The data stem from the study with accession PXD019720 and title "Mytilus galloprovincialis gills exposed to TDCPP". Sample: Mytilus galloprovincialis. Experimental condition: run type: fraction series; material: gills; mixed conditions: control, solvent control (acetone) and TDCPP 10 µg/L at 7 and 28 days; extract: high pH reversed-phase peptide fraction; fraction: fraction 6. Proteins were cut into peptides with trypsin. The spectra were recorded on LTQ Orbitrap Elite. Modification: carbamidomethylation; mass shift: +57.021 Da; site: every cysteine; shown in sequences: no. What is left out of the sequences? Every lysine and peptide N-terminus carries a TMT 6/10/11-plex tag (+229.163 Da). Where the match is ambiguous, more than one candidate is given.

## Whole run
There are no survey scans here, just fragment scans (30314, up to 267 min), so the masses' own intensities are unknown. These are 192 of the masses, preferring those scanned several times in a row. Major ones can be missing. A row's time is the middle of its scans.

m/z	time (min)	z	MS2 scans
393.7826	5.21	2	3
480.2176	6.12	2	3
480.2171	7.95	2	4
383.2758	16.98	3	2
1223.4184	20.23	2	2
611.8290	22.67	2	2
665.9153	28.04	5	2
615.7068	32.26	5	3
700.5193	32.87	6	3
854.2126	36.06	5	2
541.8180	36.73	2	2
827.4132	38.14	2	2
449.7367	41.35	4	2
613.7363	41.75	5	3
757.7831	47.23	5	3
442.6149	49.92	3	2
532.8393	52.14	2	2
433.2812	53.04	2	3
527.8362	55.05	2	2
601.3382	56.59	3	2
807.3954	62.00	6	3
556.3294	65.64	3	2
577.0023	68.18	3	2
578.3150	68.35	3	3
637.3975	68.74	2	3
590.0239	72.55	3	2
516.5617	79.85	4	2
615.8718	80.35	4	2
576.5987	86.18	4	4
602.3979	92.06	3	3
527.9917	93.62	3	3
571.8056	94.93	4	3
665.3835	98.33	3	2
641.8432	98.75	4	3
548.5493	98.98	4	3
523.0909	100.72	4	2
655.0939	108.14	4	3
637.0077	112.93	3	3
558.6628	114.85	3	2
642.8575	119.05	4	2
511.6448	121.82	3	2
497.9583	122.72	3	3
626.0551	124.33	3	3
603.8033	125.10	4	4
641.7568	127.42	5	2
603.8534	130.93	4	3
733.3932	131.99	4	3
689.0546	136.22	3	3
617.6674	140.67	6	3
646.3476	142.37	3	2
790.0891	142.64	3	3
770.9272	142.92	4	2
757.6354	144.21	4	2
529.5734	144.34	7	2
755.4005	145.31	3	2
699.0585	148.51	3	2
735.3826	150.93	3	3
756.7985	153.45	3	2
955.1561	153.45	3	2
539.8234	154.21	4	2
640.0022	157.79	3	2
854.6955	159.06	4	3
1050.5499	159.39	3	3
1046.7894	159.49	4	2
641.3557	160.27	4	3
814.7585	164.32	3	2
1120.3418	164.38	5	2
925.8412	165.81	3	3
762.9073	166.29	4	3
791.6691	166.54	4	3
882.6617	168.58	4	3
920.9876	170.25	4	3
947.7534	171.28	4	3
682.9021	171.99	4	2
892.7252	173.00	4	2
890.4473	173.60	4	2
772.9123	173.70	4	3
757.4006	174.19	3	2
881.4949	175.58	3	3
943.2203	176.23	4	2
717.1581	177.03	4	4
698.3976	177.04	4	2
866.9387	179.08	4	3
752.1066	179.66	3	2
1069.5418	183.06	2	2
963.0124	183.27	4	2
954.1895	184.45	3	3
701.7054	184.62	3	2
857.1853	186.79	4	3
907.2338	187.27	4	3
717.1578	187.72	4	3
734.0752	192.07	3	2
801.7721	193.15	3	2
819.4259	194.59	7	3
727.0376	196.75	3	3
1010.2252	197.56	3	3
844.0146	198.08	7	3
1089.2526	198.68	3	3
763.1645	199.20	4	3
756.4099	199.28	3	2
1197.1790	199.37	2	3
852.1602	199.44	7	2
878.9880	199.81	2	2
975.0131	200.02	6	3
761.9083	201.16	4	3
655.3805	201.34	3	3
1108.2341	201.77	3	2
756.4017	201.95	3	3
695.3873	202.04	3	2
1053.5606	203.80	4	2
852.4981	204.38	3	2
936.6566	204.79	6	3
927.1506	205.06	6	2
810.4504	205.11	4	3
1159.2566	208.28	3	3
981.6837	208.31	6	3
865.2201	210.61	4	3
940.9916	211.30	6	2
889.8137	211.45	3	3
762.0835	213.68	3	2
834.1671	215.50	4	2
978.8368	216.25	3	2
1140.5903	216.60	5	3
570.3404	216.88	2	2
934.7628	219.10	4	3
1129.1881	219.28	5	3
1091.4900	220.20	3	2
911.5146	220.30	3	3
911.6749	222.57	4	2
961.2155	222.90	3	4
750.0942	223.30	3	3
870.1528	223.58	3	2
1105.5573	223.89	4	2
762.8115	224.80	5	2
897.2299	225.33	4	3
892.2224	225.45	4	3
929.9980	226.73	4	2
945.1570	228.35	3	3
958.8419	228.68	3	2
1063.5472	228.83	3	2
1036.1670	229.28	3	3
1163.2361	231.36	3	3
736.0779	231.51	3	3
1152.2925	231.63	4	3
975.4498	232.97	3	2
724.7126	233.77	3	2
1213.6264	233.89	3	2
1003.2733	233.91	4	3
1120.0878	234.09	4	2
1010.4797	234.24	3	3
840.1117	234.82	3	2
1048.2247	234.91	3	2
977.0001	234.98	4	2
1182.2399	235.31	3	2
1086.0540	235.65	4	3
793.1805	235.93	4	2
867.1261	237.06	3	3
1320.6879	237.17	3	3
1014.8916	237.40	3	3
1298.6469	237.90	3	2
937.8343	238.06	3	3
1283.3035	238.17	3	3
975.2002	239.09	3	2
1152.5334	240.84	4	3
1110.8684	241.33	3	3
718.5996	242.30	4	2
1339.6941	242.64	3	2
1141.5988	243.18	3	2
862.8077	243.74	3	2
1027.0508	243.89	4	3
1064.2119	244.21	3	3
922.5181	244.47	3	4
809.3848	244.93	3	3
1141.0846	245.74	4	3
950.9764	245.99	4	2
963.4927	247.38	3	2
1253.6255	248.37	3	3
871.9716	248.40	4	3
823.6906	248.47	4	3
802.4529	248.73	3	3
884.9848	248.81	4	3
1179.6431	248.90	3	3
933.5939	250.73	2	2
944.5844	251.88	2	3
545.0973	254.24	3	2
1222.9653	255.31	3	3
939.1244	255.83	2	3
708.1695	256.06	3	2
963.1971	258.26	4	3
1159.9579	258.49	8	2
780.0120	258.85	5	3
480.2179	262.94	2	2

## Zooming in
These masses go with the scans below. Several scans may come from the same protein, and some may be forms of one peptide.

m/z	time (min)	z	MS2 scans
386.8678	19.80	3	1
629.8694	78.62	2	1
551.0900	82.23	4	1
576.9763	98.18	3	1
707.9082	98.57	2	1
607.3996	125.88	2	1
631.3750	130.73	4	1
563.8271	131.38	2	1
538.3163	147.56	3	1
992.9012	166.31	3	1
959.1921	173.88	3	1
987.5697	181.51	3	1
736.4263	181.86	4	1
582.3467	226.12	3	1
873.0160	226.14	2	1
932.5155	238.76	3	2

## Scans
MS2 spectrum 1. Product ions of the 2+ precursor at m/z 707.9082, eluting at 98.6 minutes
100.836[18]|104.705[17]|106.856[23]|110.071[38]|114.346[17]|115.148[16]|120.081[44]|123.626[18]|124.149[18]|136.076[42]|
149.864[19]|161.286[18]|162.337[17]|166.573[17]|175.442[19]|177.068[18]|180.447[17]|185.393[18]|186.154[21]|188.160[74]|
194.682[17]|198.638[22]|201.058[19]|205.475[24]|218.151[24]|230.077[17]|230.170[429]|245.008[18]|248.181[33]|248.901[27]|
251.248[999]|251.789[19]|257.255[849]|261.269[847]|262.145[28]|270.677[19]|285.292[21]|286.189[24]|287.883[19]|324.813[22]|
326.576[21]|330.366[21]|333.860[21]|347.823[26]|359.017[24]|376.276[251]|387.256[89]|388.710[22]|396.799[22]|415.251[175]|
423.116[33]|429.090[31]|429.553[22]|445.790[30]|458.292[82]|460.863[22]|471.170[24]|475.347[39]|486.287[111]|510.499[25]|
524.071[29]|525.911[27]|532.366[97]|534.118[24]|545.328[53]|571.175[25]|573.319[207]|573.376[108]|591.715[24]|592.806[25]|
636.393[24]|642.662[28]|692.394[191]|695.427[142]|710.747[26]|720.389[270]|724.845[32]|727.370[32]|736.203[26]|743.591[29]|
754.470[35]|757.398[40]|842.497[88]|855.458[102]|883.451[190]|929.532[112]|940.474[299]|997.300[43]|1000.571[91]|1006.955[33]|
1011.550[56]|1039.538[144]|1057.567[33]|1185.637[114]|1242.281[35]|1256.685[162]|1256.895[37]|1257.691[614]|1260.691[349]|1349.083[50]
Candidate sequences:
#1 GQASFYGVK | 99%
Source protein: BTB/POZ domain-containing protein 3/6 (MGAL_10B055409, A0A8B6BUM8)
Ions assigned:
ion	m/z
cleaved tag	230.170
b7	940.474
b5	720.389
y1	376.276
b4	573.319
a5	692.394
b6	883.451
b2	415.251
b8	1039.538
y4	695.427
y6	929.532
b3	486.287
a6	855.458
y3	532.366
y7	1000.571
a2	387.256
y5	842.497
a3	458.292
a8	1011.550
a4	545.328
imm(F)	120.081
imm(Y)	136.076
y2	475.347

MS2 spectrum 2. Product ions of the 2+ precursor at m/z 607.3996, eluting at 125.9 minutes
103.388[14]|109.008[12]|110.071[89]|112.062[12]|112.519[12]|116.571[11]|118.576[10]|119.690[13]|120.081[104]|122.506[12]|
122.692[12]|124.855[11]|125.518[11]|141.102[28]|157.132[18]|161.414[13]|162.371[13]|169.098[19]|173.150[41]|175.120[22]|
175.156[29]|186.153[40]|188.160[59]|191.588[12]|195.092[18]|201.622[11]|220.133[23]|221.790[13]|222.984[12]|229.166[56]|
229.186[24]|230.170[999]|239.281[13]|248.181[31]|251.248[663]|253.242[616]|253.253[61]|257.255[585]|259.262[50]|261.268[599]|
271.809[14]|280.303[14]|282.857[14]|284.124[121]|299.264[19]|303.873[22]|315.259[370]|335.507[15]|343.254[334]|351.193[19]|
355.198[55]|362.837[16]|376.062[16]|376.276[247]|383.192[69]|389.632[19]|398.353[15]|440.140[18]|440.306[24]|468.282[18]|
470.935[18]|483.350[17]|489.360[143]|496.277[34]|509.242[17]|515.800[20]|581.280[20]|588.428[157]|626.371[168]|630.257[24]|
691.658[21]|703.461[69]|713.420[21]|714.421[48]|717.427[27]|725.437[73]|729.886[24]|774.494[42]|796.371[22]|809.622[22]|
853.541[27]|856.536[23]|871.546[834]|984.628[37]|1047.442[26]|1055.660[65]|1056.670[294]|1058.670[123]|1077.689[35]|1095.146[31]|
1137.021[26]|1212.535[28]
Candidate sequences:
#1 LPADVLK | 45%
#2 LPADVIK | 45%
I/L variants: identical fragment masses.
Source protein: B box-type domain-containing protein (AM593_04533, A0A3L5TUG1)
Ions assigned, taking the likeliest candidate:
ion	m/z
cleaved tag	230.170
y6	871.546
a1	315.259
b1	343.254
y1	376.276
b4	626.371
y3	588.428
y2	489.360
PAD internal	284.124
b5	725.437
y4	703.461
PADV internal	383.192
y5	774.494
PADVL internal	496.277
y6-H2O	853.541
b2	440.306
a3	483.350

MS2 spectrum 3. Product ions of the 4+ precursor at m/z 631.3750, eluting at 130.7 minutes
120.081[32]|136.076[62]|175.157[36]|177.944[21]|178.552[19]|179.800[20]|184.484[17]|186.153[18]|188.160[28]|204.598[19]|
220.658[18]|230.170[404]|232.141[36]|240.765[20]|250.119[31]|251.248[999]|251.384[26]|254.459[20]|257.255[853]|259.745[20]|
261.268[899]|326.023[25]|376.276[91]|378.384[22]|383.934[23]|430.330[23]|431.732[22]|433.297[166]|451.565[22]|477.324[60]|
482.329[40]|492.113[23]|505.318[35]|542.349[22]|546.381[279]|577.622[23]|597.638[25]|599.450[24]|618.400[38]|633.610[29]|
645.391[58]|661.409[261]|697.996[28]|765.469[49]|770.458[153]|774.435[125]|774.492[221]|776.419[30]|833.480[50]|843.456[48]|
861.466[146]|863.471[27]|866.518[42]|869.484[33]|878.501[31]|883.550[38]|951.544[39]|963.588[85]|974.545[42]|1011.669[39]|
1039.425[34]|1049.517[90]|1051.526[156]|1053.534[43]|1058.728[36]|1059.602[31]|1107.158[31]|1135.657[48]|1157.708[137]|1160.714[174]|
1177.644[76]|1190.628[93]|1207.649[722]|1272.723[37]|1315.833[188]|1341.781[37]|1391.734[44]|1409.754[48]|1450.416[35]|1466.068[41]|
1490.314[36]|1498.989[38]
Candidate sequences:
#1 IRYESLTDPSKLDLGK | 99%
Source protein: Heat shock protein 90 (hsp90-2, C0Z203)
Ions assigned:
ion	m/z
b8	1207.649
cleaved tag	230.170
y3	546.381
y4	661.409
y5	774.492
y8	1315.833
y2	433.297
PSKLD internal	770.458
b5-NH3	861.466
b4-NH3	774.435
b8-NH3	1190.628
y1	376.276
imm(Y)	136.076
b3-NH3	645.391
b10	1391.734
b6-NH3	974.545
y12++	866.518
b2-NH3	482.329
PSKLDL internal	883.550
b5	878.501
PSK internal	542.349

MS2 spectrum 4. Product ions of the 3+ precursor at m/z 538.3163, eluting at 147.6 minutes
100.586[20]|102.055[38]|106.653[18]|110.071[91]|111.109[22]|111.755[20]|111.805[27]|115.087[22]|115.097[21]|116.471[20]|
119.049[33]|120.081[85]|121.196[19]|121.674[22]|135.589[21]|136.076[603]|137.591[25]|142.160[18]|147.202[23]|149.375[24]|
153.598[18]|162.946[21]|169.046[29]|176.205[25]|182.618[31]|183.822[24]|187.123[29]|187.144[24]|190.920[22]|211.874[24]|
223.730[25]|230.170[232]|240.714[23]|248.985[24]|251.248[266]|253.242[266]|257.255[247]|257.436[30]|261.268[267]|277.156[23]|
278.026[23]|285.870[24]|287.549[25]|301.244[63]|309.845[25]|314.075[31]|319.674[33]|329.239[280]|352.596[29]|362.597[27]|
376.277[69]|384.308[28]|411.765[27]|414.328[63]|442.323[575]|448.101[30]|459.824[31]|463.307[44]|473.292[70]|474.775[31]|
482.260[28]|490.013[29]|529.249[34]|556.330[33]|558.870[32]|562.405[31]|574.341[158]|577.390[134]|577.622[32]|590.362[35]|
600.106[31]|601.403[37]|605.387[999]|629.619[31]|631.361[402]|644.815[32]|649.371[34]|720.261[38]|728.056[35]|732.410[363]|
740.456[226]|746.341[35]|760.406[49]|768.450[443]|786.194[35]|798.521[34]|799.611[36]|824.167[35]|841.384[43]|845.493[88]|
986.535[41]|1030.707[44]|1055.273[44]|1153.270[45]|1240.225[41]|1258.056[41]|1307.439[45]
Candidate sequences:
#1 VIYYITGE[-18.0106]SK | 75%
#2 VIYYITGES[-18.0106]K | 15%
The peaks do not settle the modification site.
Source protein: Heat shock protein 90 (hsp90-2, C0Z203)
Ions assigned, taking the likeliest candidate:
ion	m/z
b3	605.387
imm(Y)	136.076
b2	442.323
b4	768.450
y4	631.361
y5	732.410
b1	329.239
cleaved tag	230.170
a4	740.456
y3	574.341
a3	577.390
y6	845.493
y1	376.277
a1	301.244
a2	414.328
y2	463.307
y3-H2O	556.330
IY internal	277.156

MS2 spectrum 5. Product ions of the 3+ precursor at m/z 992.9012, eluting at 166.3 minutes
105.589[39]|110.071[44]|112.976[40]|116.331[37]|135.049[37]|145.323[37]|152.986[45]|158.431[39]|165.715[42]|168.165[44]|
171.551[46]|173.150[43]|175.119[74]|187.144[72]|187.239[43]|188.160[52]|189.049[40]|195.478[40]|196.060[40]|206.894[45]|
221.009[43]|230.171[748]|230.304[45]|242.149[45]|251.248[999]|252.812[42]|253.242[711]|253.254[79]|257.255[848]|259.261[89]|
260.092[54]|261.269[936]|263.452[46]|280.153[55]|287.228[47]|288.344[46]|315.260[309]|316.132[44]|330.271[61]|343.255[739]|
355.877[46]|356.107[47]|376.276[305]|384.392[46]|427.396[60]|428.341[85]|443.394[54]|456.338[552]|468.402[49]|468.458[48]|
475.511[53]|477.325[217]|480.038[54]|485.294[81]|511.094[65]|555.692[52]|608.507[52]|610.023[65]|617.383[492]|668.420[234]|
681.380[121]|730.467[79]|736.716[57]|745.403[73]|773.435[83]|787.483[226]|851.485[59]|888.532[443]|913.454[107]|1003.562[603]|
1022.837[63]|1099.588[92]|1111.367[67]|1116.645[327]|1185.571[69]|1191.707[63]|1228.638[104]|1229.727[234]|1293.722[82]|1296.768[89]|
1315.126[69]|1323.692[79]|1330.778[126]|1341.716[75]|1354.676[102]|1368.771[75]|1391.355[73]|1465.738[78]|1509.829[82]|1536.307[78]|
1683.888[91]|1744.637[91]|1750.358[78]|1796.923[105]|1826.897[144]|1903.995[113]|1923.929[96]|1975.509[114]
Candidate sequences:
#1 IIPDKDNNTLTIIDTGIGM[+15.9949]TK | 90%
Source protein: Heat shock protein 90 (hsp90-2, C0Z203)
Ions assigned:
ion	m/z
cleaved tag	230.171
b1	343.255
y8-CH4SO	1003.562
b2	456.338
y4-CH4SO	617.383
y7-CH4SO	888.532
y9-CH4SO	1116.645
a1	315.260
y1	376.276
b4	668.420
y10-CH4SO	1229.727
y6-CH4SO	787.483
y2	477.325
y11-CH4SO	1330.778
y4	681.380
a2	428.341
y10	1293.722
y5-CH4SO	730.467
y6	851.485

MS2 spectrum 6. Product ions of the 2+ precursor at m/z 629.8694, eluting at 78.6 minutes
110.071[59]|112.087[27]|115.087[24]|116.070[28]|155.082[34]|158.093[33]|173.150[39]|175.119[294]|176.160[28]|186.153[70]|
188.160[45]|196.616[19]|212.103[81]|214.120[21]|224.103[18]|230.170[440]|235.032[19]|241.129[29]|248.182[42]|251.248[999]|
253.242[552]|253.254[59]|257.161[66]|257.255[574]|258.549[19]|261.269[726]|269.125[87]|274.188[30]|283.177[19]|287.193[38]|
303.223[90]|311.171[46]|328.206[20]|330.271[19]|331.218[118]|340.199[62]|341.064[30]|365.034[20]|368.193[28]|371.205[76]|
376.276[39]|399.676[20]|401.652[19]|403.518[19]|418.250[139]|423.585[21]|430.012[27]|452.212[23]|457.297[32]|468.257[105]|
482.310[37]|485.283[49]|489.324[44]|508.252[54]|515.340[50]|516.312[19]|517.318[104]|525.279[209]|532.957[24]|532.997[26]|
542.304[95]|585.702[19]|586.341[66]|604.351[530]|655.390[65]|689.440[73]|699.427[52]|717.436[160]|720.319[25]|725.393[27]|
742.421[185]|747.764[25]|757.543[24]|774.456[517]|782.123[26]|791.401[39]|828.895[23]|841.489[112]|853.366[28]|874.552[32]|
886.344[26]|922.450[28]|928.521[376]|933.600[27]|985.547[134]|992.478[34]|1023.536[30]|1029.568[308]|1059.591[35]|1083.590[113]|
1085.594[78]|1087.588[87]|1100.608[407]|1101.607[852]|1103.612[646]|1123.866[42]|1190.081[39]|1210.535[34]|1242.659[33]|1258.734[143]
Candidate sequences:
#1 TSVSIGPNVR | 99%
Source protein: ADP-ribosylation factor 1 (MGAL_10B027384, A0A8B6D0Q7)
Ions assigned:
ion	m/z
b4	604.351
b6	774.456
cleaved tag	230.170
y9	928.521
y1	175.119
y5-NH3	525.279
y7	742.421
b5	717.436
precursor	1258.734
b2	418.250
b8	985.547
b1	331.218
y8	841.489
y4-NH3	468.257
b3	517.318
y5	542.304
a1	303.223
GPN internal	269.125
y3-NH3	371.205
a5	689.440
y2-NH3	257.161
b4-H2O	586.341
y6	655.390
b5-H2O	699.427
y4	485.283
PNV internal	311.171
a3	489.324
y1-NH3	158.093
y2	274.188
GPNV internal	368.193
y7-NH3	725.393
imm(R-NH3)	112.087

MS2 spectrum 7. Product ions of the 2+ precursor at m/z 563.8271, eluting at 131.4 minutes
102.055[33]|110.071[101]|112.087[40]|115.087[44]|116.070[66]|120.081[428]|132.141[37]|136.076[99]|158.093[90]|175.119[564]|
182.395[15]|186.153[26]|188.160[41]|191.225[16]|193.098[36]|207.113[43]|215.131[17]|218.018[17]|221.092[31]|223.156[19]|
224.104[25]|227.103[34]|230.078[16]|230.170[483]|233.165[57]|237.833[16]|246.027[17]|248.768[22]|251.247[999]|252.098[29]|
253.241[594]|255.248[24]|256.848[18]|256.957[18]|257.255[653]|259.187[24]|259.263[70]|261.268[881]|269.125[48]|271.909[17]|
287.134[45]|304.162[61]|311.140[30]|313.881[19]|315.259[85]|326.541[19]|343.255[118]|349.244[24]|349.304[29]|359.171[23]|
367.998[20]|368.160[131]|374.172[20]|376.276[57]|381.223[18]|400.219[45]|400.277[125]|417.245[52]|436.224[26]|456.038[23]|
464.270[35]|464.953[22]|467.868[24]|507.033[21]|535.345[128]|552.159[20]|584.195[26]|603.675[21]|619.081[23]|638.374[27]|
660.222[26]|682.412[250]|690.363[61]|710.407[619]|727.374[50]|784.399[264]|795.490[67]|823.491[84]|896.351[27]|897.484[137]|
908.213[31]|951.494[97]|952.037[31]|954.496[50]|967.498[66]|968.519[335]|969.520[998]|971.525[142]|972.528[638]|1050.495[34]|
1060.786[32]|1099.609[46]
Candidate sequences:
#1 LGYFIER | 90%
Source protein: BTB/POZ domain-containing protein 3/6 (MGAL_10B055409, A0A8B6BUM8)
Ions assigned:
ion	m/z
b4	710.407
y1	175.119
cleaved tag	230.170
imm(F)	120.081
y6	784.399
a4	682.412
GYF internal	368.160
a3	535.345
b2	400.277
b1	343.255
imm(Y)	136.076
y1-NH3	158.093
a1	315.259
b5	823.491
y2	304.162
y3	417.245
y5	727.374
y3-NH3	400.219
y2-NH3	287.134
imm(R-NH3)	112.087
imm(E)	102.055

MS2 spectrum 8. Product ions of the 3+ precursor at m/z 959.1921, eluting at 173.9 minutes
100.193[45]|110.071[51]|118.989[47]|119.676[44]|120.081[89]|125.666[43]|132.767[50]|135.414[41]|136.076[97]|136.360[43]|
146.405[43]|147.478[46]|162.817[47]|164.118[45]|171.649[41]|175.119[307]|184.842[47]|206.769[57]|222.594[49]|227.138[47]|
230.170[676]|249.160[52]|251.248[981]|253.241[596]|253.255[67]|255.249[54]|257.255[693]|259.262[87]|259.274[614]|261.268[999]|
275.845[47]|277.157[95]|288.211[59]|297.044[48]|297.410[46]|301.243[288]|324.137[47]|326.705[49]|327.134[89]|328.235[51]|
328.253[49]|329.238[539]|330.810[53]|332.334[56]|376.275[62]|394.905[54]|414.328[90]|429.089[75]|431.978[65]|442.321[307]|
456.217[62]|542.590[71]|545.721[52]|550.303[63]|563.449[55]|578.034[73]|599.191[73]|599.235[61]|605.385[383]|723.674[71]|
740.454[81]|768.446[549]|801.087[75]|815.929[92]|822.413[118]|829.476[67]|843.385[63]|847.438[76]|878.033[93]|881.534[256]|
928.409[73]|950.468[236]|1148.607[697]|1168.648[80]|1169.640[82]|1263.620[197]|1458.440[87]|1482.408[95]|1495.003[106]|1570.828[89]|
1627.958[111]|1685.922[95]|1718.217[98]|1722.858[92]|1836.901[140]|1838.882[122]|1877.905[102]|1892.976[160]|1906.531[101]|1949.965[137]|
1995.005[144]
Candidate sequences:
#1 VIYYITGESKDVVQNSAFVER | 99%
Source protein: Heat shock protein 90 (hsp90-2, C0Z203)
Ions assigned:
ion	m/z
y10	1148.607
cleaved tag	230.170
b4	768.446
b1	329.238
b3	605.385
y1	175.119
b2	442.321
a1	301.243
b5	881.534
y8	950.468
y11	1263.620
y16	1995.005
y7	822.413
imm(Y)	136.076
a2	414.328
imm(F)	120.081
a4	740.454
b8	1168.648
y4	550.303

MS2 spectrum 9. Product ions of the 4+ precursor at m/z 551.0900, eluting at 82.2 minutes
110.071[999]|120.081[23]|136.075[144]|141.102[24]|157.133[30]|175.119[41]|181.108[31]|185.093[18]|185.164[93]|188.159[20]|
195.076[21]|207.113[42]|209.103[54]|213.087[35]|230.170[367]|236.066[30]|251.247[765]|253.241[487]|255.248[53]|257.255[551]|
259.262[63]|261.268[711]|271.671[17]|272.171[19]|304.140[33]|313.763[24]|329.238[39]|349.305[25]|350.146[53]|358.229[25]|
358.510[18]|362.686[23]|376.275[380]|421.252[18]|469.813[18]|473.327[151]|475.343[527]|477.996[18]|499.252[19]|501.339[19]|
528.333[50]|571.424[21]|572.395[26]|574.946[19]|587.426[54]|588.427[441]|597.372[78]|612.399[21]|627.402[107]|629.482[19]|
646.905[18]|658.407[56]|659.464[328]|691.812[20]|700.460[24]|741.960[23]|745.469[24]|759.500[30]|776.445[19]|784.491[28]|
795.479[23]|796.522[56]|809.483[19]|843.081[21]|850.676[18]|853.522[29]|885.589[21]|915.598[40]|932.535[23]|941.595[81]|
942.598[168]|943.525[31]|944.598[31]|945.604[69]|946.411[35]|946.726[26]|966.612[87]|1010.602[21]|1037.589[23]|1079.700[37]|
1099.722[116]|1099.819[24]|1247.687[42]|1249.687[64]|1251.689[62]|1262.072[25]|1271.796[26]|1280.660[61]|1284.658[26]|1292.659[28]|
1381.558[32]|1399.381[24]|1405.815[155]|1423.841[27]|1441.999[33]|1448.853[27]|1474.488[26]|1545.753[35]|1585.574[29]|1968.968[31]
Candidate sequences:
#1 KHLEINPDHAIVK | 99%
Source protein: Heat shock protein 90 (hsp90-2, C0Z203)
Ions assigned:
ion	m/z
imm(H)	110.071
y2	475.343
y3	588.427
y1	376.275
cleaved tag	230.170
y4	659.464
b8	1405.815
b4	966.612
b6++	597.372
y5	796.522
b1	587.426
PDH internal	350.146
b5	1079.700
HAIV internal	421.252

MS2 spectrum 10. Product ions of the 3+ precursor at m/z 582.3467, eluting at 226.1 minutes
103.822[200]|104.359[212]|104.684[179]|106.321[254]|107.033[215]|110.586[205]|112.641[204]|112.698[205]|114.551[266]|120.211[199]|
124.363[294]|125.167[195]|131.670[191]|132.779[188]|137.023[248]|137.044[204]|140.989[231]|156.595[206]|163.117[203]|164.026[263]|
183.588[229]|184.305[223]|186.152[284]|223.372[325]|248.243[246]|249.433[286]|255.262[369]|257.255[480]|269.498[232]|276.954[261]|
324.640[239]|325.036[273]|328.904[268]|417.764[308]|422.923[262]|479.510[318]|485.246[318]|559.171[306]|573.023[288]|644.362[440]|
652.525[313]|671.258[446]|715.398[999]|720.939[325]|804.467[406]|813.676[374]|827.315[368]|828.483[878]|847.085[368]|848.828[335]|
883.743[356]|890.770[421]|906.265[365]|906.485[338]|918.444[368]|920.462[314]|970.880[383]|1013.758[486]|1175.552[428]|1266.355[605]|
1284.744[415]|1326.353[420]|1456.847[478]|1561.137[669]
Candidate sequences:
#1 LWDALIEGLEK | 90%
Source protein: Dynein regulatry complex protein 1 (MGAL_10B004609, A0A8B6DGU4)
Ions assigned:
ion	m/z
b4	715.398
b5	828.483
b3	644.362
y5	804.467

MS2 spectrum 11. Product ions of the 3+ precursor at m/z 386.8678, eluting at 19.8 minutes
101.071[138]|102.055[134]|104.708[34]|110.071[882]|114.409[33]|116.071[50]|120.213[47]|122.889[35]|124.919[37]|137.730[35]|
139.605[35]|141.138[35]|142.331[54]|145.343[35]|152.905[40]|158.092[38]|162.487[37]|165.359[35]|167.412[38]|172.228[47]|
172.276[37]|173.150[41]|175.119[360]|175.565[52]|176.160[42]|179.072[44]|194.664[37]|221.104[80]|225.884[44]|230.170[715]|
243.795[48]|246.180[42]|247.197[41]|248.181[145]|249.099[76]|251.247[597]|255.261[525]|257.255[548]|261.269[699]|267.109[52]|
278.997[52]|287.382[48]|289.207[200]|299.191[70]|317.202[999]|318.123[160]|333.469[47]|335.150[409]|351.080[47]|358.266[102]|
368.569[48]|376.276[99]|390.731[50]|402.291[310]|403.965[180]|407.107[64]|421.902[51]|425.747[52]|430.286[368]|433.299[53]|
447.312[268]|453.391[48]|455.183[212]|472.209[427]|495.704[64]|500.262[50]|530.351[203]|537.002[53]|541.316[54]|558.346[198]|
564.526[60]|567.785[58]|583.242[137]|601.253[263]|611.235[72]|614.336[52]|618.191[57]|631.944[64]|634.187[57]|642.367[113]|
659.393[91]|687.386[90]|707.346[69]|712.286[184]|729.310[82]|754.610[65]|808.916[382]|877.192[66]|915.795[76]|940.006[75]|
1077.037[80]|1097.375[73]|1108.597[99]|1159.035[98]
Candidate sequences:
#1 SLQEHCR | 99%
Source protein: Breakpoint cluster region protein (MGAL_10B058849, A0A8B6C7V8)
Ions assigned:
ion	m/z
b1	317.202
imm(H)	110.071
cleaved tag	230.170
y3	472.209
y2	335.150
b2	430.286
y1	175.119
a2	402.291
y4	601.253
y3-NH3	455.183
a3	530.351
a1	289.207
b3	558.346
y5-NH3	712.286
y2-NH3	318.123
imm(Q)	101.071
y4-H2O	583.242
imm(E)	102.055
a4	659.393
b4	687.386
y5	729.310
EH-H2O internal	249.099
b3-NH3	541.316
EH internal	267.109
y1-NH3	158.092

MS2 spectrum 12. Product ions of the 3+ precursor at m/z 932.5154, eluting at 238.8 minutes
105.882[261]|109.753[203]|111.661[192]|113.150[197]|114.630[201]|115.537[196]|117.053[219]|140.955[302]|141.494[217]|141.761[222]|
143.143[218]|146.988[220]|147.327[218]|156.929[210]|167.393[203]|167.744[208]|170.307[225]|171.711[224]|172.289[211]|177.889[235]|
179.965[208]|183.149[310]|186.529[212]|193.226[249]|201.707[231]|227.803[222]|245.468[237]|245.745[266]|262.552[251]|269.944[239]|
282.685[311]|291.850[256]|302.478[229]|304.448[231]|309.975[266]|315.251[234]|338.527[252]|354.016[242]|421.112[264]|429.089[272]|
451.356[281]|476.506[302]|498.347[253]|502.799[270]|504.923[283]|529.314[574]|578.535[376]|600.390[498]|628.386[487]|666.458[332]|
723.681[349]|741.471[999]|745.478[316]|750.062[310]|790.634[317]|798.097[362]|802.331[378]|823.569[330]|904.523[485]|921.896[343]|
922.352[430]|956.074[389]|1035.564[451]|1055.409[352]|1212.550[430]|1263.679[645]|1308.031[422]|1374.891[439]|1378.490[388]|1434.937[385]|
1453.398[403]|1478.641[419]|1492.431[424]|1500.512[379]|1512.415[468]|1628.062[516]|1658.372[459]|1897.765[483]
Candidate sequences:
#1 GLEVIYMIDPIDEYAVQQLK | 90%
Source protein: Heat shock protein 90 (hsp90-2, C0Z203)
Ions assigned:
ion	m/z
b5	741.471
b9	1263.679
b3	529.314
y3-NH3	600.390
b4	628.386
b6	904.523
b7	1035.564
y4	745.478

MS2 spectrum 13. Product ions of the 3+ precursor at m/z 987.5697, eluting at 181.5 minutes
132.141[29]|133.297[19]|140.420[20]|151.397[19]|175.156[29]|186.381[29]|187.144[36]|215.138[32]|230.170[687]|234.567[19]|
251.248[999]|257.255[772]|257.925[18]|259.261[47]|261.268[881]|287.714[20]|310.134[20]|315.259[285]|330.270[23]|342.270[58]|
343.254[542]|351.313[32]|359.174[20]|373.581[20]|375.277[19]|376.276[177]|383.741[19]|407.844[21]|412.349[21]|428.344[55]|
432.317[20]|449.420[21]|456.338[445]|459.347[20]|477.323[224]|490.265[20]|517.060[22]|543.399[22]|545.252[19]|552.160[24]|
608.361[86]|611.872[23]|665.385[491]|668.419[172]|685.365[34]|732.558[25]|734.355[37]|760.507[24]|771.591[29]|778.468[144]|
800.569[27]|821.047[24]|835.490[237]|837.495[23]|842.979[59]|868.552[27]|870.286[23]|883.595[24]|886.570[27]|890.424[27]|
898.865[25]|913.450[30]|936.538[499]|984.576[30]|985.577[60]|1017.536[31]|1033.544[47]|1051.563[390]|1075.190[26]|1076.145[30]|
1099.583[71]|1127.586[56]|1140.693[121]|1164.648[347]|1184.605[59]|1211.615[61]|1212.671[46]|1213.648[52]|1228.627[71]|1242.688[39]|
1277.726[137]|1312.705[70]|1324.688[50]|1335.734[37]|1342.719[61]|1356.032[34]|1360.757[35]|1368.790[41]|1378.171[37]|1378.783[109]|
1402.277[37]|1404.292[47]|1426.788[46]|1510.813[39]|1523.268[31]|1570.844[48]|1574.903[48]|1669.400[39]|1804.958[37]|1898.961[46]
Compared with scan 5, this peptide measures about 15.99 Da lighter. Shared peaks include scan 5's b1, b2, b4, y1 and y2. Shifted by that mass: that scan's y4 to 665.385, y6 to 835.490, y10 to 1277.726.
Candidate sequences:
#1 IIPDKDNNTLTIIDTGIGMTK | 99%
Source protein: Heat shock protein 90 (hsp90-2, C0Z203)
Ions assigned:
ion	m/z
cleaved tag	230.170
b1	343.254
y7	936.538
y4	665.385
b2	456.338
y8	1051.563
y9	1164.648
a1	315.259
y6	835.490
y2	477.323
y1	376.276
b4	668.419
y5	778.468
y10	1277.726
b6	1140.693
y11	1378.783
y3	608.361
a2	428.344
y13-H2O	1574.903
y8-H2O	1033.544
b8	1368.790
b19++	1242.688
TL-CO internal	187.144
TL internal	215.138
GIGM internal	359.174

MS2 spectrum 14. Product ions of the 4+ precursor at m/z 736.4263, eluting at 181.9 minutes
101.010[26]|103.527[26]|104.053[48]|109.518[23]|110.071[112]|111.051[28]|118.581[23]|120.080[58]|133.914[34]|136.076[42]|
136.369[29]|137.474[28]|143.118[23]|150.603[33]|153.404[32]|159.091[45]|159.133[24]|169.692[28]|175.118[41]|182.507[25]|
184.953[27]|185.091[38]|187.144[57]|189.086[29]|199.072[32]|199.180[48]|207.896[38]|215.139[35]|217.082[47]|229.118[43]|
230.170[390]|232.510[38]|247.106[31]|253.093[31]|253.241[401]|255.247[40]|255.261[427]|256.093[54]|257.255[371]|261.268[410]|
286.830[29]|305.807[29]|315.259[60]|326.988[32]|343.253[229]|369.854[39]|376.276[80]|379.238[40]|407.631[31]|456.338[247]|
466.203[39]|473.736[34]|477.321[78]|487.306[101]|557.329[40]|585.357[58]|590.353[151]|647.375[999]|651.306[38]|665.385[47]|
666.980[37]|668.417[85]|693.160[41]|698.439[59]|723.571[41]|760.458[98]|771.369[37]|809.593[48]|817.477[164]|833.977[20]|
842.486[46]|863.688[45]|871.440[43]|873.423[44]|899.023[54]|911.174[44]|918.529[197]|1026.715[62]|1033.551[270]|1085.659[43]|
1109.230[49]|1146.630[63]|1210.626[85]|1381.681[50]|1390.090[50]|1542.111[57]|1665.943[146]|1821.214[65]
Candidate sequences: not identified

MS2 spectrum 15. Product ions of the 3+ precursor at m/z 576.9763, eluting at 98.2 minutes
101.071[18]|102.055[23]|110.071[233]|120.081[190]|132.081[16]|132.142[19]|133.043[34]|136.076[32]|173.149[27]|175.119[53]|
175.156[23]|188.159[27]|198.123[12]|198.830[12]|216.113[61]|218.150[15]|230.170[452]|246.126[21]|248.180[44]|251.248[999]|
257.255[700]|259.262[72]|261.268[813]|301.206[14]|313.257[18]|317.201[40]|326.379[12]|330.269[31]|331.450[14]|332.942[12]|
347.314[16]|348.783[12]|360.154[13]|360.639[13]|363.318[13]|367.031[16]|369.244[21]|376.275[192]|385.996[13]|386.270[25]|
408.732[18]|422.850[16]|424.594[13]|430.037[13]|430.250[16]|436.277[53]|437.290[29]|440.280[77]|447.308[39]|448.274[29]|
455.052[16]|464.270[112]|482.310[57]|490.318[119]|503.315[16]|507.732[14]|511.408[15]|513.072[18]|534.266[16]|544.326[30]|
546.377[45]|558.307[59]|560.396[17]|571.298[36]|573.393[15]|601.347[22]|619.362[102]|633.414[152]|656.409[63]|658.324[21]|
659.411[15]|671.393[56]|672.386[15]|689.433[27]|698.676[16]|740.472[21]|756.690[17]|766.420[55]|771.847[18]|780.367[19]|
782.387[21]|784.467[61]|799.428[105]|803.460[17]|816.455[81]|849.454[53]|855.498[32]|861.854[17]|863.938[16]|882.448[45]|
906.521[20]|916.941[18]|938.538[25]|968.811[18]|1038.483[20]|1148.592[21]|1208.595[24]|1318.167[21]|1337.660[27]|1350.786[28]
Candidate sequences:
#1 RAPFDM[+15.9949]FENK | 99%
Source protein: Heat shock protein 90 (hsp90-2, C0Z203)
Ions assigned:
ion	m/z
cleaved tag	230.170
y1	376.275
imm(F)	120.081
y2	490.318
b5-NH3	799.428
y3	619.362
b5	816.455
b2-NH3	440.280
precursor-NH3+++	571.298
b1	386.270
imm(E)	102.055
y3-H2O	601.347
b5++	408.732

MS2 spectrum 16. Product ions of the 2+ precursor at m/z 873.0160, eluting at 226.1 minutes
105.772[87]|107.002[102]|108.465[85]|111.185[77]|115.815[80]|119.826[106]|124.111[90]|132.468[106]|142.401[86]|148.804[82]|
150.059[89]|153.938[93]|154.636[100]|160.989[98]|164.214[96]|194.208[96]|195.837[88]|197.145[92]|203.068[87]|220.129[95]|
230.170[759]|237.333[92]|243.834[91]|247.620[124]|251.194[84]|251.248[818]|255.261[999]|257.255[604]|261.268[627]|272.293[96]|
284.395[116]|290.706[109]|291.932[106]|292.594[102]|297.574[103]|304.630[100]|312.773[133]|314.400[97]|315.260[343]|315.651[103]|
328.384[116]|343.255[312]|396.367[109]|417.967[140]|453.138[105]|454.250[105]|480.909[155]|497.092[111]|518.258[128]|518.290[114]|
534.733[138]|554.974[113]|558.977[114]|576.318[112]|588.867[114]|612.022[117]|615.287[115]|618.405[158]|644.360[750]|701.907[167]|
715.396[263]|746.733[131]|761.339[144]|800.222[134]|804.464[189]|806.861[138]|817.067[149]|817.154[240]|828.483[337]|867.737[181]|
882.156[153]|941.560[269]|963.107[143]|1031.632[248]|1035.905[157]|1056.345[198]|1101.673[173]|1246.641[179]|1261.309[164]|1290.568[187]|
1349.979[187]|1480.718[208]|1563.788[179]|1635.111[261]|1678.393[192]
Same neutral mass as scan 10, in a different charge state and at about the same time. Recurring here: that scan's b3, b4, b5 and y5.
Candidate sequences:
#1 LWDALIEGLEK | 99%
Source protein: Dynein regulatry complex protein 1 (MGAL_10B004609, A0A8B6DGU4)
Ions assigned:
ion	m/z
cleaved tag	230.170
b3	644.360
a1	315.260
b5	828.483
b1	343.255
b6	941.560
b4	715.396
y5	804.464
y8	1101.673
y3	618.405

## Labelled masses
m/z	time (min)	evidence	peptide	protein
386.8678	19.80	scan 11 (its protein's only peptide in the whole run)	SLQEHCR	Breakpoint cluster region protein (A0A8B6C7V8) (rests on one peptide)
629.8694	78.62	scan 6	TSVSIGPNVR	ADP-ribosylation factor 1 (A0A8B6D0Q7)
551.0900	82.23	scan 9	KHLEINPDHAIVK	hsp90-2
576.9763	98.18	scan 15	RAPFDM[+15.9949]FENK	hsp90-2
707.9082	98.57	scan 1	GQASFYGVK	BTB/POZ domain-containing protein 3/6 (A0A8B6BUM8)
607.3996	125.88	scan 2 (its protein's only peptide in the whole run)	LPADVLK (I or L uncertain)	B box-type domain-containing protein (A0A3L5TUG1) (rests on one peptide)
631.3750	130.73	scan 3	IRYESLTDPSKLDLGK	hsp90-2
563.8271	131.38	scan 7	LGYFIER	BTB/POZ domain-containing protein 3/6 (A0A8B6BUM8)
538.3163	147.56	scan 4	VIYYITGE[-18.0106]SK (site uncertain)	hsp90-2
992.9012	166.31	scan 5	IIPDKDNNTLTIIDTGIGM[+15.9949]TK	hsp90-2
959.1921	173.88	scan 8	VIYYITGESKDVVQNSAFVER	hsp90-2
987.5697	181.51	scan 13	IIPDKDNNTLTIIDTGIGMTK	hsp90-2
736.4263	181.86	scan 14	unassigned	-
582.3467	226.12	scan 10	LWDALIEGLEK	Dynein regulatry complex protein 1 (A0A8B6DGU4)
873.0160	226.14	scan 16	LWDALIEGLEK	Dynein regulatry complex protein 1 (A0A8B6DGU4)
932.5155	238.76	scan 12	GLEVIYMIDPIDEYAVQQLK	hsp90-2

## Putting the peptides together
- Scans 1 and 7: 2 peptides of BTB/POZ domain-containing protein 3/6 (MGAL_10B055409, A0A8B6BUM8). These scans cover residues 387-393 and 504-512 of its 551 residues.
- Scans 3, 4, 5, 8, 9, 12, 13 and 15: 7 peptides of Heat shock protein 90 (hsp90-2, C0Z203). These scans cover residues 55-70, 76-96, 338-347, 482-502, 507-526 and 624-636 of its 722 residues.